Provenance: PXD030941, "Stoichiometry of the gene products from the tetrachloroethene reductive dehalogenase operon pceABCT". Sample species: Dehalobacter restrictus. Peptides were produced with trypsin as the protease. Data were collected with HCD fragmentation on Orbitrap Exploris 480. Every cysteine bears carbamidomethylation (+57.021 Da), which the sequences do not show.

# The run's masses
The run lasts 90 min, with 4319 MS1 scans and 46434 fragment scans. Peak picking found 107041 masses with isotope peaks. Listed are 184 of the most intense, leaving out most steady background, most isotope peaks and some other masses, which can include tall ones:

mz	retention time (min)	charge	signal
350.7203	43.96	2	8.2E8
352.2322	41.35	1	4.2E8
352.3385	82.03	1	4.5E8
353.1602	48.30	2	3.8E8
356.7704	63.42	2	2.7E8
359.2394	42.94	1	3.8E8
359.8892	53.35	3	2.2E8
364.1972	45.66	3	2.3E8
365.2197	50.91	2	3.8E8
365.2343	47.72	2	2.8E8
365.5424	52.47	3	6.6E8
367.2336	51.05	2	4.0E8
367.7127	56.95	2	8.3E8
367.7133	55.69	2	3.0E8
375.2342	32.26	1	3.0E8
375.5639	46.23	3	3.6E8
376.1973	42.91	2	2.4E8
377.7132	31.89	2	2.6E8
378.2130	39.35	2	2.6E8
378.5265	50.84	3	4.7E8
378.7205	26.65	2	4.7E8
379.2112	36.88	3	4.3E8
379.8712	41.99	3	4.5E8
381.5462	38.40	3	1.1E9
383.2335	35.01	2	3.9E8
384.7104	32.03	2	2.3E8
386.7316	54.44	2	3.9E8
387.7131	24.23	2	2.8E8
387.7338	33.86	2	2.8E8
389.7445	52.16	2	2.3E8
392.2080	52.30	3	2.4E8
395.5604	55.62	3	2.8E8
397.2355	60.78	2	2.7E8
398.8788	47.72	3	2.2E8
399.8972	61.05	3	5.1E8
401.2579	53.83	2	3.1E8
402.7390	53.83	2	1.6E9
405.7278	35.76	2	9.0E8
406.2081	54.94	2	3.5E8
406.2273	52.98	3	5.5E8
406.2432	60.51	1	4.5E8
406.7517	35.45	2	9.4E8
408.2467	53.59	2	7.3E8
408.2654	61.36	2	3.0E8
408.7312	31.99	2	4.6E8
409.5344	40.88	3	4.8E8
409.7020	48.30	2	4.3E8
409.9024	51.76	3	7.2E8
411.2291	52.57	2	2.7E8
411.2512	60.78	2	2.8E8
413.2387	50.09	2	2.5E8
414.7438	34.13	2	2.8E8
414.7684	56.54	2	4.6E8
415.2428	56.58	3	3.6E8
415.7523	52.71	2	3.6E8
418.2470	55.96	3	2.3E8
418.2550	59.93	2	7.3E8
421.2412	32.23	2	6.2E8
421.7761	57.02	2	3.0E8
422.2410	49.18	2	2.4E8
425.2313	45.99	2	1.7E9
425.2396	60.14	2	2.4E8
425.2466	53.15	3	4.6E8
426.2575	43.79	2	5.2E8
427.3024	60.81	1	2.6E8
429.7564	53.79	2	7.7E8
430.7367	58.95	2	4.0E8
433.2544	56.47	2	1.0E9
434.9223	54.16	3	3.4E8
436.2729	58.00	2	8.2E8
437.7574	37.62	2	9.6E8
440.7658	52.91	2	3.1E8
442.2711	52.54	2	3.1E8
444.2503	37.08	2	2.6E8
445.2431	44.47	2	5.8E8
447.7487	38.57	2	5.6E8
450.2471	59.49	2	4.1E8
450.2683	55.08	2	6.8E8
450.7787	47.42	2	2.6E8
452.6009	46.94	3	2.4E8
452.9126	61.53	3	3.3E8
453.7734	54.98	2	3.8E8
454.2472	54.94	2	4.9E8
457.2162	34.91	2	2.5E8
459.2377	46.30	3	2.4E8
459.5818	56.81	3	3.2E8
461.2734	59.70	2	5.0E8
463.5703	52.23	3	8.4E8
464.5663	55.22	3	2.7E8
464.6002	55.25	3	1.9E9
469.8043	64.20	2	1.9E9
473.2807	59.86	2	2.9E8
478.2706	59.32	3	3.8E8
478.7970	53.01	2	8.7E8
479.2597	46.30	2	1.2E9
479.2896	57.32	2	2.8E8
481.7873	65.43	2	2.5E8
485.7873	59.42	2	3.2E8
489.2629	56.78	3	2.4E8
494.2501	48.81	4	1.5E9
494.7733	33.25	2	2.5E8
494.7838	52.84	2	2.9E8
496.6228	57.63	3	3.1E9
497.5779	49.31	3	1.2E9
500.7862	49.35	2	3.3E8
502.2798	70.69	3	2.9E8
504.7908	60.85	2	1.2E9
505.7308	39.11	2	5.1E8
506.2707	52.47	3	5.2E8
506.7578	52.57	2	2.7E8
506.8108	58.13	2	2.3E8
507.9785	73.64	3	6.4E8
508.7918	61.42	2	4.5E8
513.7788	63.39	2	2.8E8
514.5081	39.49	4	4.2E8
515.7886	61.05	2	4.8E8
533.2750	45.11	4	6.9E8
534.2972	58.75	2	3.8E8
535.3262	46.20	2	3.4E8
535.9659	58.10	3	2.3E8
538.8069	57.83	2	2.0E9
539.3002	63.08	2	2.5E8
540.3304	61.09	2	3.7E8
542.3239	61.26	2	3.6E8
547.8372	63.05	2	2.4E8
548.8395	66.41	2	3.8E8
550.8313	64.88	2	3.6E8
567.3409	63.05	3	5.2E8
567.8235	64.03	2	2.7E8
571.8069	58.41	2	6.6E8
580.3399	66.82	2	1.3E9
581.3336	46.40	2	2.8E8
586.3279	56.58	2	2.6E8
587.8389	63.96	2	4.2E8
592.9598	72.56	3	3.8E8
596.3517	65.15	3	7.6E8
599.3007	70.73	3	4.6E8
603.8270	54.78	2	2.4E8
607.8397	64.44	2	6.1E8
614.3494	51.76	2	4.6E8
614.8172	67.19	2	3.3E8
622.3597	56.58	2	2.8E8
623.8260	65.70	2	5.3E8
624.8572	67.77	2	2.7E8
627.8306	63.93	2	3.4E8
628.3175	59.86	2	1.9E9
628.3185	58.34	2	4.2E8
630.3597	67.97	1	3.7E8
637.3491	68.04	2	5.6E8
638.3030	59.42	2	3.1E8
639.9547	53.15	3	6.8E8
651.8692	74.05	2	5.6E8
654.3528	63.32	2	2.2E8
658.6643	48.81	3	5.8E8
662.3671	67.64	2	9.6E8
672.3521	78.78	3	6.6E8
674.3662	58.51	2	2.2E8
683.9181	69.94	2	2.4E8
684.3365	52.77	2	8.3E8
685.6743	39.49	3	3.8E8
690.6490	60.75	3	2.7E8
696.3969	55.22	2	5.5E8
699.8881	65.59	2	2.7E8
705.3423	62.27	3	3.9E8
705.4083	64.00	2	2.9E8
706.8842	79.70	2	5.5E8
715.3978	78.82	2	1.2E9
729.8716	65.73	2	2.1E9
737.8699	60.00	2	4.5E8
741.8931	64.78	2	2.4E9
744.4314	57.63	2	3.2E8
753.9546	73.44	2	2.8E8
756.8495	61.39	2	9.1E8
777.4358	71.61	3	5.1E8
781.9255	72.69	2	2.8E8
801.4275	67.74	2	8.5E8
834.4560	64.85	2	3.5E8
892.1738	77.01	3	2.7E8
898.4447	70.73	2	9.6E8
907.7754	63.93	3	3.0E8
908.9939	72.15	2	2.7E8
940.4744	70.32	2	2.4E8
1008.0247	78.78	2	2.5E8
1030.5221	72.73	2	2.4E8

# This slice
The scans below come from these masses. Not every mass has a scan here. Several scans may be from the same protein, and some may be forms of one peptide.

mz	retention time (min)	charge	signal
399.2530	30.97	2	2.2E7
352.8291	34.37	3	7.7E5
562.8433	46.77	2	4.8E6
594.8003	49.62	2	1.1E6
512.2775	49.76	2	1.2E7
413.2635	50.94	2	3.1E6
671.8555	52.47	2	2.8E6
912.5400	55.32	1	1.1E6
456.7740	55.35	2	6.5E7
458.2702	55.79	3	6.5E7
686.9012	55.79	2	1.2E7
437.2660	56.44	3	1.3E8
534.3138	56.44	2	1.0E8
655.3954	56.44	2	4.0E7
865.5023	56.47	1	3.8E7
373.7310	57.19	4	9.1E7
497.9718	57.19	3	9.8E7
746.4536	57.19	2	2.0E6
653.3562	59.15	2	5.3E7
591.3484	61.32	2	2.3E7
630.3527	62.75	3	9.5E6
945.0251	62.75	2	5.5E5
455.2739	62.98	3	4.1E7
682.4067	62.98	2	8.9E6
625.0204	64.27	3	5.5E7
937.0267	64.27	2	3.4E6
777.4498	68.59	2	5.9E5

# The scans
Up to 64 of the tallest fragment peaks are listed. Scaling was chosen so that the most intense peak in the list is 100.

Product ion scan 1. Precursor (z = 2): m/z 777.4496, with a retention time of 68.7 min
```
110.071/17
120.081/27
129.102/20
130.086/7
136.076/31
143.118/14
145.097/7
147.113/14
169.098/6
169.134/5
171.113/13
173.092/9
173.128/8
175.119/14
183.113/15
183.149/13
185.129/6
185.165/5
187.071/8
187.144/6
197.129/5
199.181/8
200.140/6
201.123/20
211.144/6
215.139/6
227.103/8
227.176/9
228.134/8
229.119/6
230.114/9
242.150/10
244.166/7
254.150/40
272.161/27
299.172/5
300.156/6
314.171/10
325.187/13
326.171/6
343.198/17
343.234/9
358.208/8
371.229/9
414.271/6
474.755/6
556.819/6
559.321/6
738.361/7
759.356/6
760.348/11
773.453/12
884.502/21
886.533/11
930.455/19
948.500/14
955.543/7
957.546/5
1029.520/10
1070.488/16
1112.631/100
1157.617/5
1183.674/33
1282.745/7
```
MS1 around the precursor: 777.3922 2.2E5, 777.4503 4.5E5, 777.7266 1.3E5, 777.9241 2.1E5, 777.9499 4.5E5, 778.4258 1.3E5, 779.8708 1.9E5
Interpretation: VTAVAPEITILEAAR (high)
Source protein: 4Fe-4S dicluster domain-containing protein (GQ588_12095, A0A857DLN8)
What each peak is: 175.119 [y1+ +R]; 559.321 [y5+]; 773.453 [y7+ +TI]; 886.533 [y8+ +I]; 1112.631 [y10+ +PE]; 556.819 [y10++]; 1183.674 [y11+ +A]; 1282.745 [y12+ +V]; 201.123 [b2+ +VT]; 272.161 [b3+ +A]; 371.229 [b4+ +V]; 183.113 [b2-H2O+]; 254.150 [b3-H2O+]; 173.128 [a2+]; 244.166 [a3+]; 343.234 [a4+]; 242.150 [internal AVA]; 314.171 [internal LEA]; 343.198 [internal TAVA]

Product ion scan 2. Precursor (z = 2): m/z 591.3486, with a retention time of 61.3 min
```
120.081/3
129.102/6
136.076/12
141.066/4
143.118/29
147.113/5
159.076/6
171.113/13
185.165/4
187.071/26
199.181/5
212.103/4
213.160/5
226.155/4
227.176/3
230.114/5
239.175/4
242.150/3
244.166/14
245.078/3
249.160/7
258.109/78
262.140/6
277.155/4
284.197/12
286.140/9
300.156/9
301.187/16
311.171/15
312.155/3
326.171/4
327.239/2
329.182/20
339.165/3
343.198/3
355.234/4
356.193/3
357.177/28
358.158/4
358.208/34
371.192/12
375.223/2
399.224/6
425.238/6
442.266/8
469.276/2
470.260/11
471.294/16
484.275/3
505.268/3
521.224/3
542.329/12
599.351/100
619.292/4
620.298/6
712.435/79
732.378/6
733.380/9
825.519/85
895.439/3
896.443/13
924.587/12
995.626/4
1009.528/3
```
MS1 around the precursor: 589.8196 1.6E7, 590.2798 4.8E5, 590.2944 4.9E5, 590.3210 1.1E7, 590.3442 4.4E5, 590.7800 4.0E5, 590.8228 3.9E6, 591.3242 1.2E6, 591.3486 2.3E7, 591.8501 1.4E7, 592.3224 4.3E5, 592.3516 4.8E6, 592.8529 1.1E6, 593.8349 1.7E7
Interpretation: ADAVLLGAIGGPK (high)
Source protein: 3-isopropylmalate dehydrogenase (leuB, A0A857DKW9)
What each peak is: 147.113 [y1+ +K]; 244.166 [y2+ +P]; 301.187 [y3+ +G]; 358.208 [y4+ +G]; 471.294 [y5+ +I]; 542.329 [y6+ +A]; 599.351 [y7+ +G]; 712.435 [y8+ +L]; 825.519 [y9+ +L]; 924.587 [y10+ +V]; 995.626 [y11+ +A]; 187.071 [b2+ +AD]; 258.109 [b3+ +A]; 357.177 [b4+ +V]; 470.260 [b5+ +L]; 129.102 [y1-H2O+]; 226.155 [y2-H2O+]; 339.165 [b4-H2O+]; 159.076 [a2+]; 230.114 [a3+]; 329.182 [a4+]; 442.266 [a5+]; 143.118 [internal AV-CO]; 171.113 [internal AV]; 185.165 [internal VL-CO]; 199.181 [internal LL-CO]; 212.103 [internal GGP]; 213.160 [internal VL]; 227.176 [internal LL]; 242.150 [internal LGA]; 284.197 [internal AVL]; 286.140 [internal DAV]; 355.234 [internal LLGA]; 399.224 [internal DAVL]

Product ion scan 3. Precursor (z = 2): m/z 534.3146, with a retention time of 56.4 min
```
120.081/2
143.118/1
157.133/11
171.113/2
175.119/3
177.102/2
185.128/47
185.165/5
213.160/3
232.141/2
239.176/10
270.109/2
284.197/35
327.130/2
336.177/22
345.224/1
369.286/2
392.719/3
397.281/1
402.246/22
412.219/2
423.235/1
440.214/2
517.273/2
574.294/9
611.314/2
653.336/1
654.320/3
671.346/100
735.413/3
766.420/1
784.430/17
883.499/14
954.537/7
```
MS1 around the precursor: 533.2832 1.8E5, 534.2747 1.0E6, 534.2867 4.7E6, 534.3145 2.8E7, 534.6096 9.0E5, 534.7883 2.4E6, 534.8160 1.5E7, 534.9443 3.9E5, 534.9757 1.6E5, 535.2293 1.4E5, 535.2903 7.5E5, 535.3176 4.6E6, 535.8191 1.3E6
Interpretation: IAVLPGDGIGR (high)
Source protein: 3-isopropylmalate dehydrogenase (leuB, A0A857DKW9)
What each peak is: 175.119 [y1+ +R]; 232.141 [y2+ +G]; 345.224 [y3+ +I]; 402.246 [y4+ +G]; 517.273 [y5+ +D]; 574.294 [y6+ +G]; 671.346 [y7+ +P]; 336.177 [y7++]; 784.430 [y8+ +L]; 392.719 [y8++]; 883.499 [y9+ +V]; 954.537 [y10+ +A]; 185.128 [b2+ +IA]; 284.197 [b3+ +V]; 397.281 [b4+ +L]; 653.336 [y7-H2O+]; 654.320 [y7-NH3+]; 766.420 [y8-H2O+]; 157.133 [a2+]; 369.286 [a4+]; 143.118 [internal AV-CO]; 171.113 [internal AV]; 185.165 [internal VL-CO]; 213.160 [internal VL]; 270.109 [internal PGD]; 327.130 [internal PGDG]; 440.214 [internal PGDGI]

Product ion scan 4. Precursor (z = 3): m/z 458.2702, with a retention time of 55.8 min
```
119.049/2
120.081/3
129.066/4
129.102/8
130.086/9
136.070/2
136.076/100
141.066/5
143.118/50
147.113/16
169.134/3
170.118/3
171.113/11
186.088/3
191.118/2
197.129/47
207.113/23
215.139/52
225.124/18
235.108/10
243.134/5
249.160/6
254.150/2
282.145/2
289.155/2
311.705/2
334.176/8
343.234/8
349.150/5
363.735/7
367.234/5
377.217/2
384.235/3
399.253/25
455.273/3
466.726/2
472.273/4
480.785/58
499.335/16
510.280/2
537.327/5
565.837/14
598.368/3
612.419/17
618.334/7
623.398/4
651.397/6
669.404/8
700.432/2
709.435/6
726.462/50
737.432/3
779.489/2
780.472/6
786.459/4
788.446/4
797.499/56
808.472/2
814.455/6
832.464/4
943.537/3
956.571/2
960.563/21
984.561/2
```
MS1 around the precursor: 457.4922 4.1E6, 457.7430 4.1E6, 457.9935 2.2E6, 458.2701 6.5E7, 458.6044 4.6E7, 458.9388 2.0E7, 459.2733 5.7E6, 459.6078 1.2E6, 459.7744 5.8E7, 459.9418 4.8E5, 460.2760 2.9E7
Interpretation: ELGLYANIRPVK (high)
Source protein: 3-isopropylmalate dehydrogenase (leuB, A0A857DKW9)
What each peak is: 147.113 [y1+ +K]; 343.234 [y3+ +PV]; 499.335 [y4+ +R]; 612.419 [y5+ +I]; 726.462 [y6+ +N]; 363.735 [y6++]; 797.499 [y7+ +A]; 399.253 [y7++]; 960.563 [y8+ +Y]; 480.785 [y8++]; 537.327 [y9++ +L]; 565.837 [y10++ +G]; 243.134 [b2+ +EL]; 129.102 [y1-H2O+]; 130.086 [y1-NH3+]; 709.435 [y6-NH3+]; 780.472 [y7-NH3+]; 943.537 [y8-NH3+]; 472.273 [y8-NH3++]; 225.124 [b2-H2O+]; 282.145 [b3-H2O+]; 215.139 [a2+]; 143.118 [internal LG-CO]; 169.134 [internal PV-CO]; 171.113 [internal LG]; 186.088 [internal AN]; 197.129 [internal PV]; 207.113 [internal YA-CO]; 235.108 [internal YA]; 334.176 [internal GLY]; 349.150 [internal YAN]; 384.235 [internal NIR]; 455.273 [internal ANIR]; 136.076 [imm(Y)]

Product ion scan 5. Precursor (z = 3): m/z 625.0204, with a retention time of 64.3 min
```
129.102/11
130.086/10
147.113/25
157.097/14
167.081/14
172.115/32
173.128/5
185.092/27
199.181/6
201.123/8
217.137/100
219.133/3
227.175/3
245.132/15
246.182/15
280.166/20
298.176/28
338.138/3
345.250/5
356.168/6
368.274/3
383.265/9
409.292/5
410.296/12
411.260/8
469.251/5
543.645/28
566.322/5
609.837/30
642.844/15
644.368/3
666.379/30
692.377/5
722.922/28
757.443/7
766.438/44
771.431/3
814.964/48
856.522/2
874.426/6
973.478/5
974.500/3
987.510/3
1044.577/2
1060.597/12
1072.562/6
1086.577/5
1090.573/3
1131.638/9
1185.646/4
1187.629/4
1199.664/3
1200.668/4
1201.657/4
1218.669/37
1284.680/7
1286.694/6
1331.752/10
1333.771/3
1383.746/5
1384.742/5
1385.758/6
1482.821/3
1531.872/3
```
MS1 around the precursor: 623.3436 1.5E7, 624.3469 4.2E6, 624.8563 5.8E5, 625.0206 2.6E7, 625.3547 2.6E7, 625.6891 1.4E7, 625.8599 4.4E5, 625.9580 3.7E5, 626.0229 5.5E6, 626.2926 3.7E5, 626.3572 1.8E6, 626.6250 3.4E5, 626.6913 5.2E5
Interpretation: MIPSLISASTLREEVVK (high)
Source protein: 3-isopropylmalate dehydrogenase (leuB, A0A857DKW9)
What each peak is: 147.113 [y1+ +K]; 246.182 [y2+ +V]; 345.250 [y3+ +V]; 173.128 [y3++]; 1060.597 [y9+]; 1131.638 [y10+ +A]; 566.322 [y10++]; 1218.669 [y11+ +S]; 609.837 [y11++]; 1331.752 [y12+ +I]; 666.379 [y12++]; 722.922 [y13++ +L]; 1531.872 [y14+ +S]; 766.438 [y14++]; 814.964 [y15++ +P]; 543.645 [y15+++]; 245.132 [b2+ +MI]; 129.102 [y1-H2O+]; 130.086 [y1-NH3+]; 1200.668 [y11-H2O+]; 217.137 [a2+]; 157.097 [internal PS-CO]; 167.081 [internal PS-H2O]; 185.092 [internal PS]; 199.181 [internal LI-CO]; 201.123 [internal SL]; 227.175 [internal LI]; 280.166 [internal IPS-H2O]; 298.176 [internal IPS]; 411.260 [internal IPSL]

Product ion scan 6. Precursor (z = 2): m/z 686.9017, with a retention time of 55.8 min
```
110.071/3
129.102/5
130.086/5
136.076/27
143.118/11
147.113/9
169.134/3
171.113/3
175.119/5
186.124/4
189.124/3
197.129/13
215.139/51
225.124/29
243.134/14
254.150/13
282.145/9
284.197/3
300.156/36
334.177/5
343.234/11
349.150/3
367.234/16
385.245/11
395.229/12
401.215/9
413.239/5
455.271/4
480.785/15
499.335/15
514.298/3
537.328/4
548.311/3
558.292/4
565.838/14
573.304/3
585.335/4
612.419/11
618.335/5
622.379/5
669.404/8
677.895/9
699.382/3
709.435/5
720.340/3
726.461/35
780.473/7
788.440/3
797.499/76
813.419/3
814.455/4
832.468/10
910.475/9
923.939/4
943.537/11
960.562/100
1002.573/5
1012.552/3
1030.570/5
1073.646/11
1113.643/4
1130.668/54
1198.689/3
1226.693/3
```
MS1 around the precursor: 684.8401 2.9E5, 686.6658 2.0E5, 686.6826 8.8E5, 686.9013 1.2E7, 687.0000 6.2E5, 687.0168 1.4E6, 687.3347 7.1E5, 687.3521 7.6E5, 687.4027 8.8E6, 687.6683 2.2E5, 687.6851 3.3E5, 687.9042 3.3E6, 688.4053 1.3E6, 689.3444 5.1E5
The same neutral mass as scan 4, at another charge and at about the same time. The peaks in common include scan 4's y4+, y5+, y6+, y7+, y8+, y8++, y9++ and y10++.
Interpretation: ELGLYANIRPVK (high)
Source protein: 3-isopropylmalate dehydrogenase (leuB, A0A857DKW9)
What each peak is: 147.113 [y1+ +K]; 343.234 [y3+ +PV]; 499.335 [y4+ +R]; 612.419 [y5+ +I]; 726.461 [y6+ +N]; 797.499 [y7+ +A]; 960.562 [y8+ +Y]; 480.785 [y8++]; 1073.646 [y9+ +L]; 537.328 [y9++]; 1130.668 [y10+ +G]; 565.838 [y10++]; 622.379 [y11++ +L]; 243.134 [b2+ +EL]; 300.156 [b3+ +G]; 413.239 [b4+ +L]; 1030.570 [b9+]; 1226.693 [b11+ +PV]; 129.102 [y1-H2O+]; 130.086 [y1-NH3+]; 709.435 [y6-NH3+]; 780.473 [y7-NH3+]; 943.537 [y8-NH3+]; 1113.643 [y10-NH3+]; 225.124 [b2-H2O+]; 282.145 [b3-H2O+]; 395.229 [b4-H2O+]; 558.292 [b5-H2O+]; 1012.552 [b9-H2O+]; 215.139 [a2+]; 385.245 [a4+]; 1002.573 [a9+]; 1198.689 [a11+]; 677.895 [parent-H2O++]; 143.118 [internal LG-CO]; 169.134 [internal PV-CO]; 171.113 [internal LG]; 197.129 [internal PV]; 284.197 [internal LGL]; 334.177 [internal GLY]; 349.150 [internal YAN]; 455.271 [internal ANIR]; 136.076 [imm(Y)]
Apparently also in the isolation window: KAEPFM(ox)VTVEPNNAIPER (3+, m/z 686.68): 175.119 [y1+]; 401.215 [y3+]; 514.298 [y4+]; 573.304 [b5+]; 585.335 [y5+]; 699.382 [y6+]; 720.340 [b6+]; 813.419 [y7+]; 910.475 [y8+]

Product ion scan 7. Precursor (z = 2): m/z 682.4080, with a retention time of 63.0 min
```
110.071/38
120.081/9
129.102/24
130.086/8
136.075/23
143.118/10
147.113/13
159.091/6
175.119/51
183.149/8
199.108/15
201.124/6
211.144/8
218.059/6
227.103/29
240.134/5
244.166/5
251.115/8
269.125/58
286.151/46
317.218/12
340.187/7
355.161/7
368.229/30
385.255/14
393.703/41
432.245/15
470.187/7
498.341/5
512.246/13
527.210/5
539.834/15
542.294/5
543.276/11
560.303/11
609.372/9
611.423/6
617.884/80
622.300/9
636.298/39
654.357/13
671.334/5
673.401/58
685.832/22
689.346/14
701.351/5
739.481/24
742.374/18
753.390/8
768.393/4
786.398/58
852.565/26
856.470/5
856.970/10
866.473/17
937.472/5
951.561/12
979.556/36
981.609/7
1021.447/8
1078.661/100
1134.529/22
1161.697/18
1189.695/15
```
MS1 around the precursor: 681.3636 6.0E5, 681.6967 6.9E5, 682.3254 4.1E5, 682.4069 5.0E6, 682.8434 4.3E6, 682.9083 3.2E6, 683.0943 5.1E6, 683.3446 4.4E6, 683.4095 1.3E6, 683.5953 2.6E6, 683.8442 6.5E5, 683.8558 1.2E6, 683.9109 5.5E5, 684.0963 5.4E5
Interpretation: ERPELGALLPIR (high)
Source protein: 3-isopropylmalate dehydrogenase (leuB, A0A857DKW9)
What each peak is: 175.119 [y1+ +R]; 385.255 [y3+ +PI]; 498.341 [y4+ +L]; 611.423 [y5+ +L]; 739.481 [y7+ +GA]; 852.565 [y8+ +L]; 981.609 [y9+ +E]; 1078.661 [y10+ +P]; 539.834 [y10++]; 617.884 [y11++ +R]; 286.151 [b2+ +ER]; 512.246 [b4+ +PE]; 753.390 [b7+ +LGA]; 866.473 [b8+ +L]; 979.556 [b9+ +L]; 1189.695 [b11+ +PI]; 368.229 [y3-NH3+]; 609.372 [y11-NH3++]; 269.125 [b2-NH3+]; 951.561 [a9+]; 1161.697 [a11+]; 673.401 [parent-H2O++]; 183.149 [internal LP-CO]; 199.108 [internal PE-CO]; 211.144 [internal LP]; 227.103 [internal PE]; 340.187 [internal PEL]

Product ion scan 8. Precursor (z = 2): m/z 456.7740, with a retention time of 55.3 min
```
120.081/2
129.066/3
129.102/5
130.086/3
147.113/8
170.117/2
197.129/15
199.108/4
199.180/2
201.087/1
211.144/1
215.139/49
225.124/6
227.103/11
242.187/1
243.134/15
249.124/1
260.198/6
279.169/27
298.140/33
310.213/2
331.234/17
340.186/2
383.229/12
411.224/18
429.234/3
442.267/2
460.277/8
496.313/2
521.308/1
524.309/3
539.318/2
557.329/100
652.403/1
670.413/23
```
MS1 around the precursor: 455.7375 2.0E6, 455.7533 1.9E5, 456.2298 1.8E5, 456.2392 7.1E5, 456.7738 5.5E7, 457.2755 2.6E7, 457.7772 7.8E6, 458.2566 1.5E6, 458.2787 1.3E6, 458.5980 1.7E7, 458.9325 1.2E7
Interpretation: EIIPEALK (high)
Source protein: 3-isopropylmalate dehydrogenase (leuB, A0A857DKW9)
What each peak is: 147.113 [y1+ +K]; 260.198 [y2+ +L]; 331.234 [y3+ +A]; 460.277 [y4+ +E]; 557.329 [y5+ +P]; 279.169 [y5++]; 670.413 [y6+ +I]; 243.134 [b2+ +EI]; 129.102 [y1-H2O+]; 130.086 [y1-NH3+]; 242.187 [y2-H2O+]; 442.267 [y4-H2O+]; 539.318 [y5-H2O+]; 652.403 [y6-H2O+]; 225.124 [b2-H2O+]; 215.139 [a2+]; 199.108 [internal PE-CO]; 201.087 [internal EA]; 211.144 [internal IP]; 227.103 [internal PE]; 298.140 [internal PEA]; 340.186 [internal IPE]; 411.224 [internal IPEA]

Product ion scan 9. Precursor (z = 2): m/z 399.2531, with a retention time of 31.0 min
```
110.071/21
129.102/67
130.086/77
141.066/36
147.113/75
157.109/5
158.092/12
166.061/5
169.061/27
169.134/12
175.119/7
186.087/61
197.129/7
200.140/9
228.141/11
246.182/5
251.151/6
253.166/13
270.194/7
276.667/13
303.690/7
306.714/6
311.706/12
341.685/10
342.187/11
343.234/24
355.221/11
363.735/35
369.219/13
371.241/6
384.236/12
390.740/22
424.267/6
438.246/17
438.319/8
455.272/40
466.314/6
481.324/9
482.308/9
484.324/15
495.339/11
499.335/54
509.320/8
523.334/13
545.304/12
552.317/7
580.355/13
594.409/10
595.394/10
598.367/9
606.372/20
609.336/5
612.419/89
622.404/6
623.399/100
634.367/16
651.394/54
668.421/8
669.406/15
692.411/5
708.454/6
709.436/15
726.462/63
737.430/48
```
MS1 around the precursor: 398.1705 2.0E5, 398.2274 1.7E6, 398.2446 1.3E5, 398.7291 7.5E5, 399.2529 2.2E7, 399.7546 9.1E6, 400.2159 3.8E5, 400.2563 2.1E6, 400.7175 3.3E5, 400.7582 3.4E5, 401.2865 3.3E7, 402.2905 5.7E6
Compared with scan 4, this peptide measures about 575.30 Da lighter. Shared peaks include that scan's y1+, y3+, y4+, y5+, y6+ and y6++.
Interpretation: ANIRPVK (high)
Source protein: 3-isopropylmalate dehydrogenase (leuB, A0A857DKW9)
What each peak is: 147.113 [y1+ +K]; 246.182 [y2+ +V]; 343.234 [y3+ +P]; 499.335 [y4+ +R]; 612.419 [y5+ +I]; 306.714 [y5++]; 726.462 [y6+ +N]; 363.735 [y6++]; 186.087 [b2+ +AN]; 455.272 [b4+ +IR]; 228.141 [b4++]; 276.667 [b5++ +P]; 651.394 [b6+ +V]; 129.102 [y1-H2O+]; 130.086 [y1-NH3+]; 481.324 [y4-H2O+]; 482.308 [y4-NH3+]; 595.394 [y5-NH3+]; 709.436 [y6-NH3+]; 355.221 [y6-NH3++]; 169.061 [b2-NH3+]; 438.246 [b4-NH3+]; 634.367 [b6-NH3+]; 158.092 [a2+]; 623.399 [a6+]; 390.740 [parent-NH3++]; 169.134 [internal PV-CO]; 197.129 [internal PV]; 270.194 [internal IR]; 384.236 [internal NIR]; 466.314 [internal IRPV]

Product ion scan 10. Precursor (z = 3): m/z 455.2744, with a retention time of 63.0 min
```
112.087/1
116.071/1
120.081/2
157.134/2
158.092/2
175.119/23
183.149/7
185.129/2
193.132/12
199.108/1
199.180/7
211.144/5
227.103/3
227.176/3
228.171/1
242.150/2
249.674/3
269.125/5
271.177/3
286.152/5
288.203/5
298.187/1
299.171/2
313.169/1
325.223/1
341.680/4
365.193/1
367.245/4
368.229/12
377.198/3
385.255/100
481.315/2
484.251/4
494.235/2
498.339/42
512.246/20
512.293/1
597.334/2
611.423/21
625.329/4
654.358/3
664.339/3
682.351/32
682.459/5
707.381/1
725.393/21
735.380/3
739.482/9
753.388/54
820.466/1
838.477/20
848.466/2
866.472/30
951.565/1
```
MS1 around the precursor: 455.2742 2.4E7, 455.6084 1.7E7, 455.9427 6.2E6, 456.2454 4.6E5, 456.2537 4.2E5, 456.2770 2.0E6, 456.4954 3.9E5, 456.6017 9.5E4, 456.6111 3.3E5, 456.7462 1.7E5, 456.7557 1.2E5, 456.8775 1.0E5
The same neutral mass as scan 7, at another charge and at about the same time. Recurring here: scan 7's b4+, b7+, b8+, y1+, y3+, y4+, y5+ and y7+.
Interpretation: ERPELGALLPIR (high)
Source protein: 3-isopropylmalate dehydrogenase (leuB, A0A857DKW9)
What each peak is: 175.119 [y1+ +R]; 288.203 [y2+ +I]; 385.255 [y3+ +P]; 193.132 [y3++]; 498.339 [y4+ +L]; 249.674 [y4++]; 611.423 [y5+ +L]; 682.459 [y6+ +A]; 739.482 [y7+ +G]; 286.152 [b2+ +ER]; 512.246 [b4+ +PE]; 625.329 [b5+ +L]; 313.169 [b5++]; 682.351 [b6+ +G]; 341.680 [b6++]; 753.388 [b7+ +A]; 377.198 [b7++]; 866.472 [b8+ +L]; 158.092 [y1-NH3+]; 271.177 [y2-NH3+]; 367.245 [y3-H2O+]; 368.229 [y3-NH3+]; 481.315 [y4-NH3+]; 269.125 [b2-NH3+]; 365.193 [b3-H2O+]; 494.235 [b4-H2O+]; 664.339 [b6-H2O+]; 735.380 [b7-H2O+]; 848.466 [b8-H2O+]; 484.251 [a4+]; 597.334 [a5+]; 654.358 [a6+]; 725.393 [a7+]; 838.477 [a8+]; 157.134 [internal AL-CO]; 183.149 [internal LP-CO]; 185.129 [internal AL]; 199.108 [internal PE-CO]; 199.180 [internal LL-CO]; 211.144 [internal LP]; 227.103 [internal PE]; 227.176 [internal LL]; 242.150 [internal LGA]; 112.087 [imm(R-NH3)]

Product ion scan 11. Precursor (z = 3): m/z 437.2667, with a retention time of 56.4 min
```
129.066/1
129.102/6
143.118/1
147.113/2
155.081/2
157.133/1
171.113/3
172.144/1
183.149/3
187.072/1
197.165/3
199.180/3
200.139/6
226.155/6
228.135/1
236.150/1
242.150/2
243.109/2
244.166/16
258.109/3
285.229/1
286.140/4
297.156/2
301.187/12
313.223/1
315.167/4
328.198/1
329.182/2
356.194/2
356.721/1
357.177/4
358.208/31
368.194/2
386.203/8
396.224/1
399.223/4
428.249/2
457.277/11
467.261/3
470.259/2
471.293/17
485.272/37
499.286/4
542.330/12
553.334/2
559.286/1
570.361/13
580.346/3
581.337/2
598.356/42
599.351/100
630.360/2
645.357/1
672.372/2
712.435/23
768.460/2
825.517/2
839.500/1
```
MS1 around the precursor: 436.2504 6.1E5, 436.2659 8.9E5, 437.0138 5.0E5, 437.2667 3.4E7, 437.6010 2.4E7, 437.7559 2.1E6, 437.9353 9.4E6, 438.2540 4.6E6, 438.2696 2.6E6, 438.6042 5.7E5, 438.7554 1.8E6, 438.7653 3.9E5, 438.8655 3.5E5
Against scan 2, this peptide measures about 128.10 Da heavier. The peaks in common include scan 2's y2+, y3+, y4+, y5+, y6+, y7+, y8+ and y9+. Shifted by that mass: scan 2's b2+ to 315.167 (b3+ here), b3+ to 386.203 (b4+ here), b4+ to 485.272 (b5+ here), b5+ to 598.356 (b6+ here).
Interpretation: KADAVLLGAIGGPK (high)
Source protein: 3-isopropylmalate dehydrogenase (leuB, A0A857DKW9)
What each peak is: 147.113 [y1+ +K]; 244.166 [y2+ +P]; 301.187 [y3+ +G]; 358.208 [y4+ +G]; 471.293 [y5+ +I]; 236.150 [y5++]; 542.330 [y6+ +A]; 599.351 [y7+ +G]; 712.435 [y8+ +L]; 356.721 [y8++]; 825.517 [y9+ +L]; 200.139 [b2+ +KA]; 315.167 [b3+ +D]; 386.203 [b4+ +A]; 485.272 [b5+ +V]; 598.356 [b6+ +L]; 768.460 [b8+ +LG]; 839.500 [b9+ +A]; 129.102 [y1-H2O+]; 226.155 [y2-H2O+]; 297.156 [b3-H2O+]; 368.194 [b4-H2O+]; 467.261 [b5-H2O+]; 580.346 [b6-H2O+]; 172.144 [a2+]; 457.277 [a5+]; 570.361 [a6+]; 129.066 [internal GA]; 143.118 [internal AV-CO]; 155.081 [internal GP]; 171.113 [internal AV]; 187.072 [internal AD]; 228.135 [internal IGG]; 242.150 [internal LGA]; 258.109 [internal ADA]; 286.140 [internal DAV]; 357.177 [internal ADAV]; 399.223 [internal DAVL]

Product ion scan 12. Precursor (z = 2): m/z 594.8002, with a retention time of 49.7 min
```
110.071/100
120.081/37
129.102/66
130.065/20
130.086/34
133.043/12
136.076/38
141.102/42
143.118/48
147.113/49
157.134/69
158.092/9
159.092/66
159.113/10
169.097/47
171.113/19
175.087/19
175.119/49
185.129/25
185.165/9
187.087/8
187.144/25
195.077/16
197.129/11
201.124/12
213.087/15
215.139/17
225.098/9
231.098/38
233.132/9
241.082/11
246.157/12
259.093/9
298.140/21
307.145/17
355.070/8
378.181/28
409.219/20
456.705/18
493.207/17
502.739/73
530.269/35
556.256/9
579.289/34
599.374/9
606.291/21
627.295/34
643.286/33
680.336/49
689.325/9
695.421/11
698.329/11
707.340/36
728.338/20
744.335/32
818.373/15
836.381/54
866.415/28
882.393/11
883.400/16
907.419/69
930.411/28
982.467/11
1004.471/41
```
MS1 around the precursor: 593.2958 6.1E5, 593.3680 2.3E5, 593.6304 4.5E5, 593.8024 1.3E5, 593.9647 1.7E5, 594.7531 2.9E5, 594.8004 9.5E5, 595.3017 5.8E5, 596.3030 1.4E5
Interpretation: ALPAETLDACK (high)
Source protein: 3-isopropylmalate dehydrogenase (leuB, A0A857DKW9)
What each peak is: 147.113 [y1+ +K]; 307.145 [y2+ +C]; 378.181 [y3+ +A]; 493.207 [y4+ +D]; 606.291 [y5+ +L]; 707.340 [y6+ +T]; 836.381 [y7+ +E]; 907.419 [y8+ +A]; 1004.471 [y9+ +P]; 502.739 [y9++]; 185.129 [b2+ +AL]; 129.102 [y1-H2O+]; 130.086 [y1-NH3+]; 689.325 [y6-H2O+]; 818.373 [y7-H2O+]; 157.134 [a2+]; 298.140 [internal PAE]; 627.295 [internal PAETLD]; 133.043 [imm(C(cam))]

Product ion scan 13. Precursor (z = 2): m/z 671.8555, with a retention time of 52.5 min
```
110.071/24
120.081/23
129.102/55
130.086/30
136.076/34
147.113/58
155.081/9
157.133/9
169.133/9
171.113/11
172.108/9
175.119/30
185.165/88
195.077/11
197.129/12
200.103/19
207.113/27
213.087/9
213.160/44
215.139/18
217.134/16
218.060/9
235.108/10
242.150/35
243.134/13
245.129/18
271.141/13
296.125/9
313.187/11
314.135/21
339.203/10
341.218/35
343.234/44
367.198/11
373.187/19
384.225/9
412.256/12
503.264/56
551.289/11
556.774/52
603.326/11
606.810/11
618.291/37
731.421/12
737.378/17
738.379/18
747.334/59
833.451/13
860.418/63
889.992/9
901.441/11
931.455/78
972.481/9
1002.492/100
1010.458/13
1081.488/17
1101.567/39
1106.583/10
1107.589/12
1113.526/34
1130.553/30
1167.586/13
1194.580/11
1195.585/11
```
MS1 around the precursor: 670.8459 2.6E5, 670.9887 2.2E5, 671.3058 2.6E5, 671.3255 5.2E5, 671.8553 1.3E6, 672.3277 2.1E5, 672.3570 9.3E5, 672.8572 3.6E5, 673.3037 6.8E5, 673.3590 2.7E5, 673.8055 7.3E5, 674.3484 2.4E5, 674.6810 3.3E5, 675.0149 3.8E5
Interpretation: VLQAALEDCPVK (high)
Source protein: 3-isopropylmalate dehydrogenase (leuB, A0A857DKW9)
What each peak is: 147.113 [y1+ +K]; 343.234 [y3+ +PV]; 503.264 [y4+ +C]; 618.291 [y5+ +D]; 747.334 [y6+ +E]; 860.418 [y7+ +L]; 931.455 [y8+ +A]; 1002.492 [y9+ +A]; 1130.553 [y10+ +Q]; 213.160 [b2+ +VL]; 341.218 [b3+ +Q]; 412.256 [b4+ +A]; 129.102 [y1-H2O+]; 130.086 [y1-NH3+]; 1113.526 [y10-NH3+]; 556.774 [y10-H2O++]; 185.165 [a2+]; 169.133 [internal PV-CO]; 172.108 [internal QA-CO]; 197.129 [internal PV]; 200.103 [internal QA]; 215.139 [internal LE-CO]; 242.150 [internal LQ]; 243.134 [internal LE]; 271.141 [internal QAA]; 313.187 [internal LQA]; 384.225 [internal LQAA]

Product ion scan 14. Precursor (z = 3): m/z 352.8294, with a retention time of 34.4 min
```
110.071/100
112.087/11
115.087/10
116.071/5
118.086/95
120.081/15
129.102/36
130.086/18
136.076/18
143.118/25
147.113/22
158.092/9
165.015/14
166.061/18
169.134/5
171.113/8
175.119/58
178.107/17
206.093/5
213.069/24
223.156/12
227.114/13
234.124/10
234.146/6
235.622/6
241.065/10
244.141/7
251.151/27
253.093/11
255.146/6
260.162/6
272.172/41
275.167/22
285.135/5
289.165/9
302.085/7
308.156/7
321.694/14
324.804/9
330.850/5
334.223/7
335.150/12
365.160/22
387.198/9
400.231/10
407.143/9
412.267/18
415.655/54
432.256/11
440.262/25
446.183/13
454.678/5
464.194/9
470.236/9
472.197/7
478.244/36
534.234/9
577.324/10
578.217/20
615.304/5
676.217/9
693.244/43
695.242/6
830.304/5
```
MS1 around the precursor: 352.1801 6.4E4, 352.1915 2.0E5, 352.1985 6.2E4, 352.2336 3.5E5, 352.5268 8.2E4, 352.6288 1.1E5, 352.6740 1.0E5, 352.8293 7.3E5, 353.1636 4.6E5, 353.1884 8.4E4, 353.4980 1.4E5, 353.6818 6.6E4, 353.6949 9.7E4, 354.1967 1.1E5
Interpretation: unassigned

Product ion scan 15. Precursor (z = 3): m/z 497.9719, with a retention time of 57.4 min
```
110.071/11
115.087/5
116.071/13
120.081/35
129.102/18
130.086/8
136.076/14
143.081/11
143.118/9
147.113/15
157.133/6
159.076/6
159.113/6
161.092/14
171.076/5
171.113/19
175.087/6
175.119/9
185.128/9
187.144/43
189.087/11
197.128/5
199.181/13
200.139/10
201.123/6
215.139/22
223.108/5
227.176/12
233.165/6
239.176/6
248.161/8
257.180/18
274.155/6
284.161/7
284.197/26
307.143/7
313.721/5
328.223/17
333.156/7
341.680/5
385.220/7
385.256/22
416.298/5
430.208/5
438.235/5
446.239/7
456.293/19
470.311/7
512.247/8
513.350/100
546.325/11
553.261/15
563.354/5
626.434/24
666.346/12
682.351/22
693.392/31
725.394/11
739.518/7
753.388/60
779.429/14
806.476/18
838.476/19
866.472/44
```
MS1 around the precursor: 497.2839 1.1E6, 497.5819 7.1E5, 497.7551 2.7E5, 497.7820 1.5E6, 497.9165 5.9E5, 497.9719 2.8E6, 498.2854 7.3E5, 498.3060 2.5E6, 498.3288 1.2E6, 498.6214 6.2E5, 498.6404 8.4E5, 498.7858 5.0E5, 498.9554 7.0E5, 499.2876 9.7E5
Against scan 7, this peptide measures about 128.09 Da heavier. The peaks in common include scan 7's b4+, b7+ and b8+. Moved by the same mass: that scan's y3+ to 513.350 (y4+ here), y4+ to 626.434 (y5+ here), y5+ to 739.518 (y6+ here).
Interpretation: ERPELGALLPIRK (high)
Source protein: 3-isopropylmalate dehydrogenase (leuB, A0A857DKW9)
What each peak is: 147.113 [y1+ +K]; 416.298 [y3+ +IR]; 513.350 [y4+ +P]; 257.180 [y4++]; 626.434 [y5+ +L]; 313.721 [y5++]; 739.518 [y6+ +L]; 512.247 [b4+]; 682.351 [b6+ +LG]; 341.680 [b6++]; 753.388 [b7+ +A]; 866.472 [b8+ +L]; 129.102 [y1-H2O+]; 130.086 [y1-NH3+]; 200.139 [y3-NH3++]; 725.394 [a7+]; 838.476 [a8+]

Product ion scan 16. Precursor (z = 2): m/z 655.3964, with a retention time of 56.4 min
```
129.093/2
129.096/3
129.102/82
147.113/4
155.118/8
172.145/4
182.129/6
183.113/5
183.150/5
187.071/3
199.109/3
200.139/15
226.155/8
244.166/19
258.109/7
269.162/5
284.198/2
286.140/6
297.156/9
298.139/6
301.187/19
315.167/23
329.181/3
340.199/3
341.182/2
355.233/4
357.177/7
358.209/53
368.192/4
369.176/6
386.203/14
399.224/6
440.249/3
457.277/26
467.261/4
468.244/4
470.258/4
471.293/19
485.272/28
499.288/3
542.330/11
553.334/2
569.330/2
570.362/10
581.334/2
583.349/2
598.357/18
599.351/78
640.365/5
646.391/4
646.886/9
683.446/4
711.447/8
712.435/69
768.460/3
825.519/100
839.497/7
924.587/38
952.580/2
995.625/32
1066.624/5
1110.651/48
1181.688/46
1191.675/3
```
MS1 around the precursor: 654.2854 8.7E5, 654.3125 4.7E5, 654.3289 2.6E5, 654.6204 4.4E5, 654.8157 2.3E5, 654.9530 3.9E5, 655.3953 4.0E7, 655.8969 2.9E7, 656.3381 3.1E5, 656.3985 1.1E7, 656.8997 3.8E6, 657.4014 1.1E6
The same neutral mass as scan 11, in a different charge state and at about the same time. Recurring here: that scan's y2+, y3+, y4+, y5+, y6+, y7+, y8+ and y9+.
Interpretation: KADAVLLGAIGGPK (high)
Source protein: 3-isopropylmalate dehydrogenase (leuB, A0A857DKW9)
What each peak is: 147.113 [y1+ +K]; 244.166 [y2+ +P]; 301.187 [y3+ +G]; 358.209 [y4+ +G]; 471.293 [y5+ +I]; 542.330 [y6+ +A]; 599.351 [y7+ +G]; 712.435 [y8+ +L]; 825.519 [y9+ +L]; 924.587 [y10+ +V]; 995.625 [y11+ +A]; 1110.651 [y12+ +D]; 1181.688 [y13+ +A]; 200.139 [b2+ +KA]; 315.167 [b3+ +D]; 386.203 [b4+ +A]; 485.272 [b5+ +V]; 598.357 [b6+ +L]; 768.460 [b8+ +LG]; 839.497 [b9+ +A]; 952.580 [b10+ +I]; 1066.624 [b12+ +GG]; 129.102 [y1-H2O+]; 226.155 [y2-H2O+]; 340.199 [y4-H2O+]; 341.182 [y4-NH3+]; 182.129 [b2-H2O+]; 183.113 [b2-NH3+]; 297.156 [b3-H2O+]; 298.139 [b3-NH3+]; 368.192 [b4-H2O+]; 369.176 [b4-NH3+]; 467.261 [b5-H2O+]; 468.244 [b5-NH3+]; 581.334 [b6-NH3+]; 172.145 [a2+]; 457.277 [a5+]; 570.362 [a6+]; 646.391 [parent-H2O++]; 646.886 [parent-NH3++]; 187.071 [internal AD]; 258.109 [internal ADA]; 284.198 [internal AVL]; 286.140 [internal DAV]; 355.233 [internal LLGA]; 357.177 [internal ADAV]; 399.224 [internal DAVL]

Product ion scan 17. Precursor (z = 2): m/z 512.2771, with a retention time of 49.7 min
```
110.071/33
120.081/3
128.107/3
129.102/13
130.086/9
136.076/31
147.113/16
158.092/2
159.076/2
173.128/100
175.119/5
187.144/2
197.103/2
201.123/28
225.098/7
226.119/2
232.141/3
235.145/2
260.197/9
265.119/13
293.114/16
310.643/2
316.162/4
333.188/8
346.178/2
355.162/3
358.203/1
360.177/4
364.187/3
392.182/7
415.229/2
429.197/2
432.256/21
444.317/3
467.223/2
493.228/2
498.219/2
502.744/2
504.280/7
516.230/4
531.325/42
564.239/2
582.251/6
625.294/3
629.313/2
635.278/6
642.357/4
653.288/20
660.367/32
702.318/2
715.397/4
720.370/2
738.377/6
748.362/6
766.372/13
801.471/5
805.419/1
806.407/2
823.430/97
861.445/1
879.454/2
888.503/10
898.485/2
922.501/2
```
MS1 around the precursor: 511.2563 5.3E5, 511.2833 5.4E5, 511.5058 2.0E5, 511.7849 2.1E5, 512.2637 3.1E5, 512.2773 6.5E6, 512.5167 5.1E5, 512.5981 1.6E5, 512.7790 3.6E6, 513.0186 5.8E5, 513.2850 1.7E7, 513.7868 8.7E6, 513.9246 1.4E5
Interpretation: TVYEVVTGR (high)
Source protein: 4Fe-4S dicluster domain-containing protein (GQ588_12095, A0A857DLN8)
What each peak is: 175.119 [y1+ +R]; 232.141 [y2+ +G]; 333.188 [y3+ +T]; 432.256 [y4+ +V]; 531.325 [y5+ +V]; 660.367 [y6+ +E]; 823.430 [y7+ +Y]; 922.501 [y8+ +V]; 201.123 [b2+ +TV]; 364.187 [b3+ +Y]; 493.228 [b4+ +E]; 158.092 [y1-NH3+]; 316.162 [y3-NH3+]; 415.229 [y4-NH3+]; 642.357 [y6-H2O+]; 805.419 [y7-H2O+]; 806.407 [y7-NH3+]; 346.178 [b3-H2O+]; 173.128 [a2+]; 159.076 [internal TG]; 265.119 [internal YE-CO]; 293.114 [internal YE]; 392.182 [internal VYE]; 136.076 [imm(Y)]

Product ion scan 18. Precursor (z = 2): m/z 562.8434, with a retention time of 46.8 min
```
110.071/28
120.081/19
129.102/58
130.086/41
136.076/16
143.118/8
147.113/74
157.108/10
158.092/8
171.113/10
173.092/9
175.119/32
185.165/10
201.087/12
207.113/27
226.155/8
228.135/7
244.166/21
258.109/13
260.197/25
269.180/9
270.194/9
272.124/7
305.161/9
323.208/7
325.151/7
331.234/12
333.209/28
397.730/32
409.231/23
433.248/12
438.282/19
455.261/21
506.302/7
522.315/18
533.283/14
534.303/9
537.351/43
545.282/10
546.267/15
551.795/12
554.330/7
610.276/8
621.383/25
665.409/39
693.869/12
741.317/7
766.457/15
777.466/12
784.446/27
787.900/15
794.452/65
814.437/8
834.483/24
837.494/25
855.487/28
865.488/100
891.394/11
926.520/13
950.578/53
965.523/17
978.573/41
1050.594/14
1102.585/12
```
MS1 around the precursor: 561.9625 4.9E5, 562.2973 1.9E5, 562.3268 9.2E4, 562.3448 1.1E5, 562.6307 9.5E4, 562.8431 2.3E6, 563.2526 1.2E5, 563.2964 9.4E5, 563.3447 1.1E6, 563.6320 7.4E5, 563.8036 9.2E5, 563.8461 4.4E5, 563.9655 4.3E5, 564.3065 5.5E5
Interpretation: RIPAVQEAIK (high)
What each peak is: 147.113 [y1+ +K]; 260.197 [y2+ +I]; 331.234 [y3+ +A]; 855.487 [y8+]; 270.194 [b2+ +RI]; 438.282 [b4+ +PA]; 537.351 [b5+ +V]; 269.180 [b5++]; 665.409 [b6+ +Q]; 333.209 [b6++]; 794.452 [b7+ +E]; 397.730 [b7++]; 865.488 [b8+ +A]; 433.248 [b8++]; 978.573 [b9+ +I]; 129.102 [y1-H2O+]; 130.086 [y1-NH3+]; 766.457 [a7+]; 837.494 [a8+]; 950.578 [a9+]; 554.330 [parent-NH3++]; 143.118 [internal AV-CO]; 171.113 [internal AV]; 173.092 [internal EA-CO]; 201.087 [internal EA]; 228.135 [internal VQ]; 258.109 [internal QE]

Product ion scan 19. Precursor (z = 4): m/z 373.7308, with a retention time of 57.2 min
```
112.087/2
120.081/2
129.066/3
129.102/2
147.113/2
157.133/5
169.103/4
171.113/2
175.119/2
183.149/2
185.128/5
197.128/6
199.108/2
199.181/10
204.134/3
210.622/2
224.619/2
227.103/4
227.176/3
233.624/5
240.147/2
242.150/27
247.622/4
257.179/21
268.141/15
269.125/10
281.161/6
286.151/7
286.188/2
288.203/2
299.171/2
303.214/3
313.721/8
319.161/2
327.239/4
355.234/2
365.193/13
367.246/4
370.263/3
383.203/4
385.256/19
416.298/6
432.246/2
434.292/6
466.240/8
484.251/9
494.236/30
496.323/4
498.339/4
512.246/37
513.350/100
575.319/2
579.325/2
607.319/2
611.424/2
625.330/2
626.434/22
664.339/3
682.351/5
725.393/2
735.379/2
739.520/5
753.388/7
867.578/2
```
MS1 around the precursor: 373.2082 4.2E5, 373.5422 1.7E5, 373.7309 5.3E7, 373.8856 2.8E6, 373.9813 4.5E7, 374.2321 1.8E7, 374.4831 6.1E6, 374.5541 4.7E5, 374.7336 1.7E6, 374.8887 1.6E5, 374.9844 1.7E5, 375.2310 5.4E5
The same neutral mass as scan 15, at another charge and at about the same time. The peaks in common include scan 15's b7+, y1+, y3+, y4+, y4++, y5+, y5++ and y6+.
Interpretation: ERPELGALLPIRK (high)
Source protein: 3-isopropylmalate dehydrogenase (leuB, A0A857DKW9)
What each peak is: 147.113 [y1+ +K]; 303.214 [y2+ +R]; 416.298 [y3+ +I]; 513.350 [y4+ +P]; 257.179 [y4++]; 626.434 [y5+ +L]; 313.721 [y5++]; 739.520 [y6+ +L]; 370.263 [y6++]; 867.578 [y8+ +GA]; 434.292 [y8++]; 286.151 [b2+ +ER]; 383.203 [b3+ +P]; 512.246 [b4+ +E]; 625.330 [b5+ +L]; 682.351 [b6+ +G]; 753.388 [b7+ +A]; 129.102 [y1-H2O+]; 286.188 [y2-NH3+]; 496.323 [y4-NH3+]; 268.141 [b2-H2O+]; 269.125 [b2-NH3+]; 365.193 [b3-H2O+]; 494.236 [b4-H2O+]; 247.622 [b4-H2O++]; 607.319 [b5-H2O+]; 664.339 [b6-H2O+]; 735.379 [b7-H2O+]; 484.251 [a4+]; 725.393 [a7+]; 129.066 [internal GA]; 157.133 [internal AL-CO]; 171.113 [internal LG]; 185.128 [internal AL]; 199.108 [internal PE-CO]; 199.181 [internal LL-CO]; 227.103 [internal PE]; 227.176 [internal LL]; 242.150 [internal LGA]; 355.234 [internal LGAL]; 367.246 [internal PIR]; 112.087 [imm(R-NH3)]

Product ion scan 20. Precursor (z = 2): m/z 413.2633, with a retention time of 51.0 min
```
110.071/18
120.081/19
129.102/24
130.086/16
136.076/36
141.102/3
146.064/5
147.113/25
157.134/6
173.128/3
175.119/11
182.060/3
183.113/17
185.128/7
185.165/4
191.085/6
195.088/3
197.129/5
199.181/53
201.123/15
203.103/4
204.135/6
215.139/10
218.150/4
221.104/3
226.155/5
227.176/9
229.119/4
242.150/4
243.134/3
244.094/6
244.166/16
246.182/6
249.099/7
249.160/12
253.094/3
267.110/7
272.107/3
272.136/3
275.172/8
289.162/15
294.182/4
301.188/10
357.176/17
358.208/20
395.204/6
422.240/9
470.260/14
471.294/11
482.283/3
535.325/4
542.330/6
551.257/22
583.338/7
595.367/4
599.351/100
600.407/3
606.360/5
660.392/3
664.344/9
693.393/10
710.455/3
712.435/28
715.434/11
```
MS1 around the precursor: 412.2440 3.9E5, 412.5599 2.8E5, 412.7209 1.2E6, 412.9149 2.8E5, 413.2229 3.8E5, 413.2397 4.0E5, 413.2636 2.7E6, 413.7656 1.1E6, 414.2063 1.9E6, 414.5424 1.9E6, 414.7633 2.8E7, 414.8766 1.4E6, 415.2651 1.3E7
Against scan 2, the neutral mass is about 356.17 Da lighter. Shared peaks include scan 2's y1+, y2+, y3+, y4+, y5+, y6+, y7+ and y8+.
Interpretation: LLGAIGGPK (high)
Source protein: 3-isopropylmalate dehydrogenase (leuB, A0A857DKW9)
What each peak is: 147.113 [y1+ +K]; 244.166 [y2+ +P]; 301.188 [y3+ +G]; 358.208 [y4+ +G]; 471.294 [y5+ +I]; 542.330 [y6+ +A]; 599.351 [y7+ +G]; 712.435 [y8+ +L]; 227.176 [b2+ +LL]; 129.102 [y1-H2O+]; 130.086 [y1-NH3+]; 226.155 [y2-H2O+]; 199.181 [a2+]; 157.134 [internal AI-CO]; 185.128 [internal AI]; 242.150 [internal LGA]

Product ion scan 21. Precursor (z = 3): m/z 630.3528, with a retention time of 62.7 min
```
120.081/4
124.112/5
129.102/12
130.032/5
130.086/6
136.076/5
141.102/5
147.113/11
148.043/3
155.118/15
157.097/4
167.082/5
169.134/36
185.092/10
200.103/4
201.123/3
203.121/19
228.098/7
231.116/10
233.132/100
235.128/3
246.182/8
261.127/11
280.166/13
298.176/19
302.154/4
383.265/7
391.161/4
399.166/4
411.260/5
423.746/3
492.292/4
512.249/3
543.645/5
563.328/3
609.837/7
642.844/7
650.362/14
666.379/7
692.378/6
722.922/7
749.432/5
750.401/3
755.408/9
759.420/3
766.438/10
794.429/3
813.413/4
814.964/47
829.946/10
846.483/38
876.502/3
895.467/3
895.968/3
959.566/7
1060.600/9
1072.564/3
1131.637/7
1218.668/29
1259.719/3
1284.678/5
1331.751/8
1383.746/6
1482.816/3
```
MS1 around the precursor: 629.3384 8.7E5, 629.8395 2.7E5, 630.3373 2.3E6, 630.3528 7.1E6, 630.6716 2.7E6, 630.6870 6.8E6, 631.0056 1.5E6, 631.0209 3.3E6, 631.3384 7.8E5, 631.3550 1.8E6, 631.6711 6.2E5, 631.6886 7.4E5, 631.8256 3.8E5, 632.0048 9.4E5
Relative to scan 5, the neutral mass is about 16.00 Da heavier. Recurring here: scan 5's y11+, y11++, y12+, y12++, y13++, y14++, y15++ and y15+++. Moved by the same mass: scan 5's b2+ to 261.127.
Interpretation: M(ox)IPSLISASTLREEVVK (high)
Source protein: 3-isopropylmalate dehydrogenase (leuB, A0A857DKW9)
What each peak is: 147.113 [y1+ +K]; 246.182 [y2+ +V]; 1060.600 [y9+]; 1131.637 [y10+ +A]; 1218.668 [y11+ +S]; 609.837 [y11++]; 1331.751 [y12+ +I]; 666.379 [y12++]; 722.922 [y13++ +L]; 766.438 [y14++ +S]; 814.964 [y15++ +P]; 543.645 [y15+++]; 261.127 [b2+ +M(ox)I]; 129.102 [y1-H2O+]; 130.086 [y1-NH3+]; 233.132 [a2+]; 157.097 [internal PS-CO]; 167.082 [internal PS-H2O]; 185.092 [internal PS]; 201.123 [internal SL]; 280.166 [internal IPS-H2O]; 298.176 [internal IPS]; 411.260 [internal IPSL]

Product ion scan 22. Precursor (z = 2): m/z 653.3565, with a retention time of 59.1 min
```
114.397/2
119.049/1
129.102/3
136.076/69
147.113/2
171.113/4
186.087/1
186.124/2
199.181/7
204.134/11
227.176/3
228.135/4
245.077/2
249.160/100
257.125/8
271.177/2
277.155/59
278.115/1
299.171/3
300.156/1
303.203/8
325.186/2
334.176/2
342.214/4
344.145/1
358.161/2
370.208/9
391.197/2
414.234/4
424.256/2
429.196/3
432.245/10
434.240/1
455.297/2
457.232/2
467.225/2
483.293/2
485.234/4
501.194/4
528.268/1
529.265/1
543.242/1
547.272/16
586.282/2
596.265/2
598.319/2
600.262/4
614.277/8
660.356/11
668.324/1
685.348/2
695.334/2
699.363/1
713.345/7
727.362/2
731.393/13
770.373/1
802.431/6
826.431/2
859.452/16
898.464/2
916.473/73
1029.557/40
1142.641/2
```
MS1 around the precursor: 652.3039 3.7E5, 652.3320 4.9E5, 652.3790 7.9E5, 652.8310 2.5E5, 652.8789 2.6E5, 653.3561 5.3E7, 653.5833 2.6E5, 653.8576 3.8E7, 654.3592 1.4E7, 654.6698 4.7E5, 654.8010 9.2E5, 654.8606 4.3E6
Interpretation: YLIGGAAIDEVGK (high)
Source protein: 3-isopropylmalate dehydrogenase (leuB, A0A857DKW9)
What each peak is: 147.113 [y1+ +K]; 204.134 [y2+ +G]; 303.203 [y3+ +V]; 432.245 [y4+ +E]; 547.272 [y5+ +D]; 660.356 [y6+ +I]; 731.393 [y7+ +A]; 802.431 [y8+ +A]; 859.452 [y9+ +G]; 916.473 [y10+ +G]; 1029.557 [y11+ +I]; 1142.641 [y12+ +L]; 277.155 [b2+ +YL]; 129.102 [y1-H2O+]; 186.124 [y2-H2O+]; 414.234 [y4-H2O+]; 529.265 [y5-H2O+]; 898.464 [y10-H2O+]; 249.160 [a2+]; 171.113 [internal IG]; 186.087 [internal GGA]; 199.181 [internal LI-CO]; 227.176 [internal LI]; 228.135 [internal IGG]; 245.077 [internal DE]; 257.125 [internal GGAA]; 299.171 [internal IGGA]; 300.156 [internal AID]; 344.145 [internal DEV]; 358.161 [internal IDE]; 429.196 [internal AIDE]; 457.232 [internal IDEV]; 136.076 [imm(Y)]

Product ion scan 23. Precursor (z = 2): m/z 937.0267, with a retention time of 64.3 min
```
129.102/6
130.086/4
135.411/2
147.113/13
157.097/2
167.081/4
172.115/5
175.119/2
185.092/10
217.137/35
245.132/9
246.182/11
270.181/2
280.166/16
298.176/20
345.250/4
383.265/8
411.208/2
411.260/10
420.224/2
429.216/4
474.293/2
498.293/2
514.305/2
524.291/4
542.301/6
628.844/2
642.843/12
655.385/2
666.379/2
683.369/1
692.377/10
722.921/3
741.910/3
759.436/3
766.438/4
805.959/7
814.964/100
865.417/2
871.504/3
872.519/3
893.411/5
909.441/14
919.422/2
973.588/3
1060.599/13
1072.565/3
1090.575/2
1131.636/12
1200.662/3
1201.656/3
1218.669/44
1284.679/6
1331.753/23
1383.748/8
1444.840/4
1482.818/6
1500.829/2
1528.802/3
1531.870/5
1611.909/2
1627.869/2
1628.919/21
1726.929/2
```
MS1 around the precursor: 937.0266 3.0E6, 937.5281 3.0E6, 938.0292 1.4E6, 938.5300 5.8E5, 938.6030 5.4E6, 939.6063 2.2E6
Same neutral mass as scan 5, in a different charge state and at about the same time. The peaks in common include that scan's y10+, y11+, y12+, y12++, y13++, y14+, y14++ and y15++.
Interpretation: MIPSLISASTLREEVVK (high)
Source protein: 3-isopropylmalate dehydrogenase (leuB, A0A857DKW9)
What each peak is: 147.113 [y1+ +K]; 246.182 [y2+ +V]; 345.250 [y3+ +V]; 474.293 [y4+ +E]; 759.436 [y6+ +RE]; 872.519 [y7+ +L]; 1060.599 [y9+ +ST]; 1131.636 [y10+ +A]; 1218.669 [y11+ +S]; 1331.753 [y12+ +I]; 666.379 [y12++]; 1444.840 [y13+ +L]; 722.921 [y13++]; 1531.870 [y14+ +S]; 766.438 [y14++]; 1628.919 [y15+ +P]; 814.964 [y15++]; 871.504 [y16++ +I]; 245.132 [b2+ +MI]; 429.216 [b4+ +PS]; 542.301 [b5+ +L]; 655.385 [b6+ +I]; 1528.802 [b14+]; 1627.869 [b15+ +V]; 1726.929 [b16+ +V]; 129.102 [y1-H2O+]; 130.086 [y1-NH3+]; 1200.662 [y11-H2O+]; 1611.909 [y15-NH3+]; 805.959 [y15-H2O++]; 411.208 [b4-H2O+]; 524.291 [b5-H2O+]; 217.137 [a2+]; 514.305 [a5+]; 157.097 [internal PS-CO]; 167.081 [internal PS-H2O]; 185.092 [internal PS]; 280.166 [internal IPS-H2O]; 298.176 [internal IPS]; 411.260 [internal IPSL]; 498.293 [internal PSLIS]; 1201.656 [y11-H2O+ iso1]

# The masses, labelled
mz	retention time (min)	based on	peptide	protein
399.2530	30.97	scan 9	ANIRPVK	leuB
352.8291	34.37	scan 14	unknown	-
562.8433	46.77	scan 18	RIPAVQEAIK	-
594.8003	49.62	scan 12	ALPAETLDACK	leuB
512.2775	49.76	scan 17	TVYEVVTGR	4Fe-4S dicluster domain-containing protein (A0A857DLN8)
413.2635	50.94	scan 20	LLGAIGGPK	leuB
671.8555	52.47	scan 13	VLQAALEDCPVK	leuB
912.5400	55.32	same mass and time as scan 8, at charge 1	EIIPEALK	leuB
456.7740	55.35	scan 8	EIIPEALK	leuB
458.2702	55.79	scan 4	ELGLYANIRPVK	leuB
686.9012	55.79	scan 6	ELGLYANIRPVK	leuB
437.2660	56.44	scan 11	KADAVLLGAIGGPK	leuB
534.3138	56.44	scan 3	IAVLPGDGIGR	leuB
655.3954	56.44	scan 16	KADAVLLGAIGGPK	leuB
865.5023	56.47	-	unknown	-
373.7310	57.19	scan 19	ERPELGALLPIRK	leuB
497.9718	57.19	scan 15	ERPELGALLPIRK	leuB
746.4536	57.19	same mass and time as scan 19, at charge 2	ERPELGALLPIRK	leuB
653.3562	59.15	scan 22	YLIGGAAIDEVGK	leuB
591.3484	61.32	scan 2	ADAVLLGAIGGPK	leuB
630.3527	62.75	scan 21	M(ox)IPSLISASTLREEVVK	leuB
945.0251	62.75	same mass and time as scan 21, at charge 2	M(ox)IPSLISASTLREEVVK	leuB
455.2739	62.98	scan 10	ERPELGALLPIR	leuB
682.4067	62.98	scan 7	ERPELGALLPIR	leuB
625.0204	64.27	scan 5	MIPSLISASTLREEVVK	leuB
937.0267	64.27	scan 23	MIPSLISASTLREEVVK	leuB
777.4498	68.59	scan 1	VTAVAPEITILEAAR	4Fe-4S dicluster domain-containing protein (A0A857DLN8)

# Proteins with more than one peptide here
- Scans 1 and 17: 2 peptides of 4Fe-4S dicluster domain-containing protein (GQ588_12095, A0A857DLN8). These scans cover residues 12-26 and 431-439 of its 572 residues.
- Scans 2, 3, 4, 5, 6, 7, 8, 9, 10, 11, 12, 13, 15, 16, 19, 20, 21, 22 and 23: 13 peptides of 3-isopropylmalate dehydrogenase (leuB, A0A857DKW9). These scans cover residues 4-34, 40-77 and 85-126 of its 352 residues.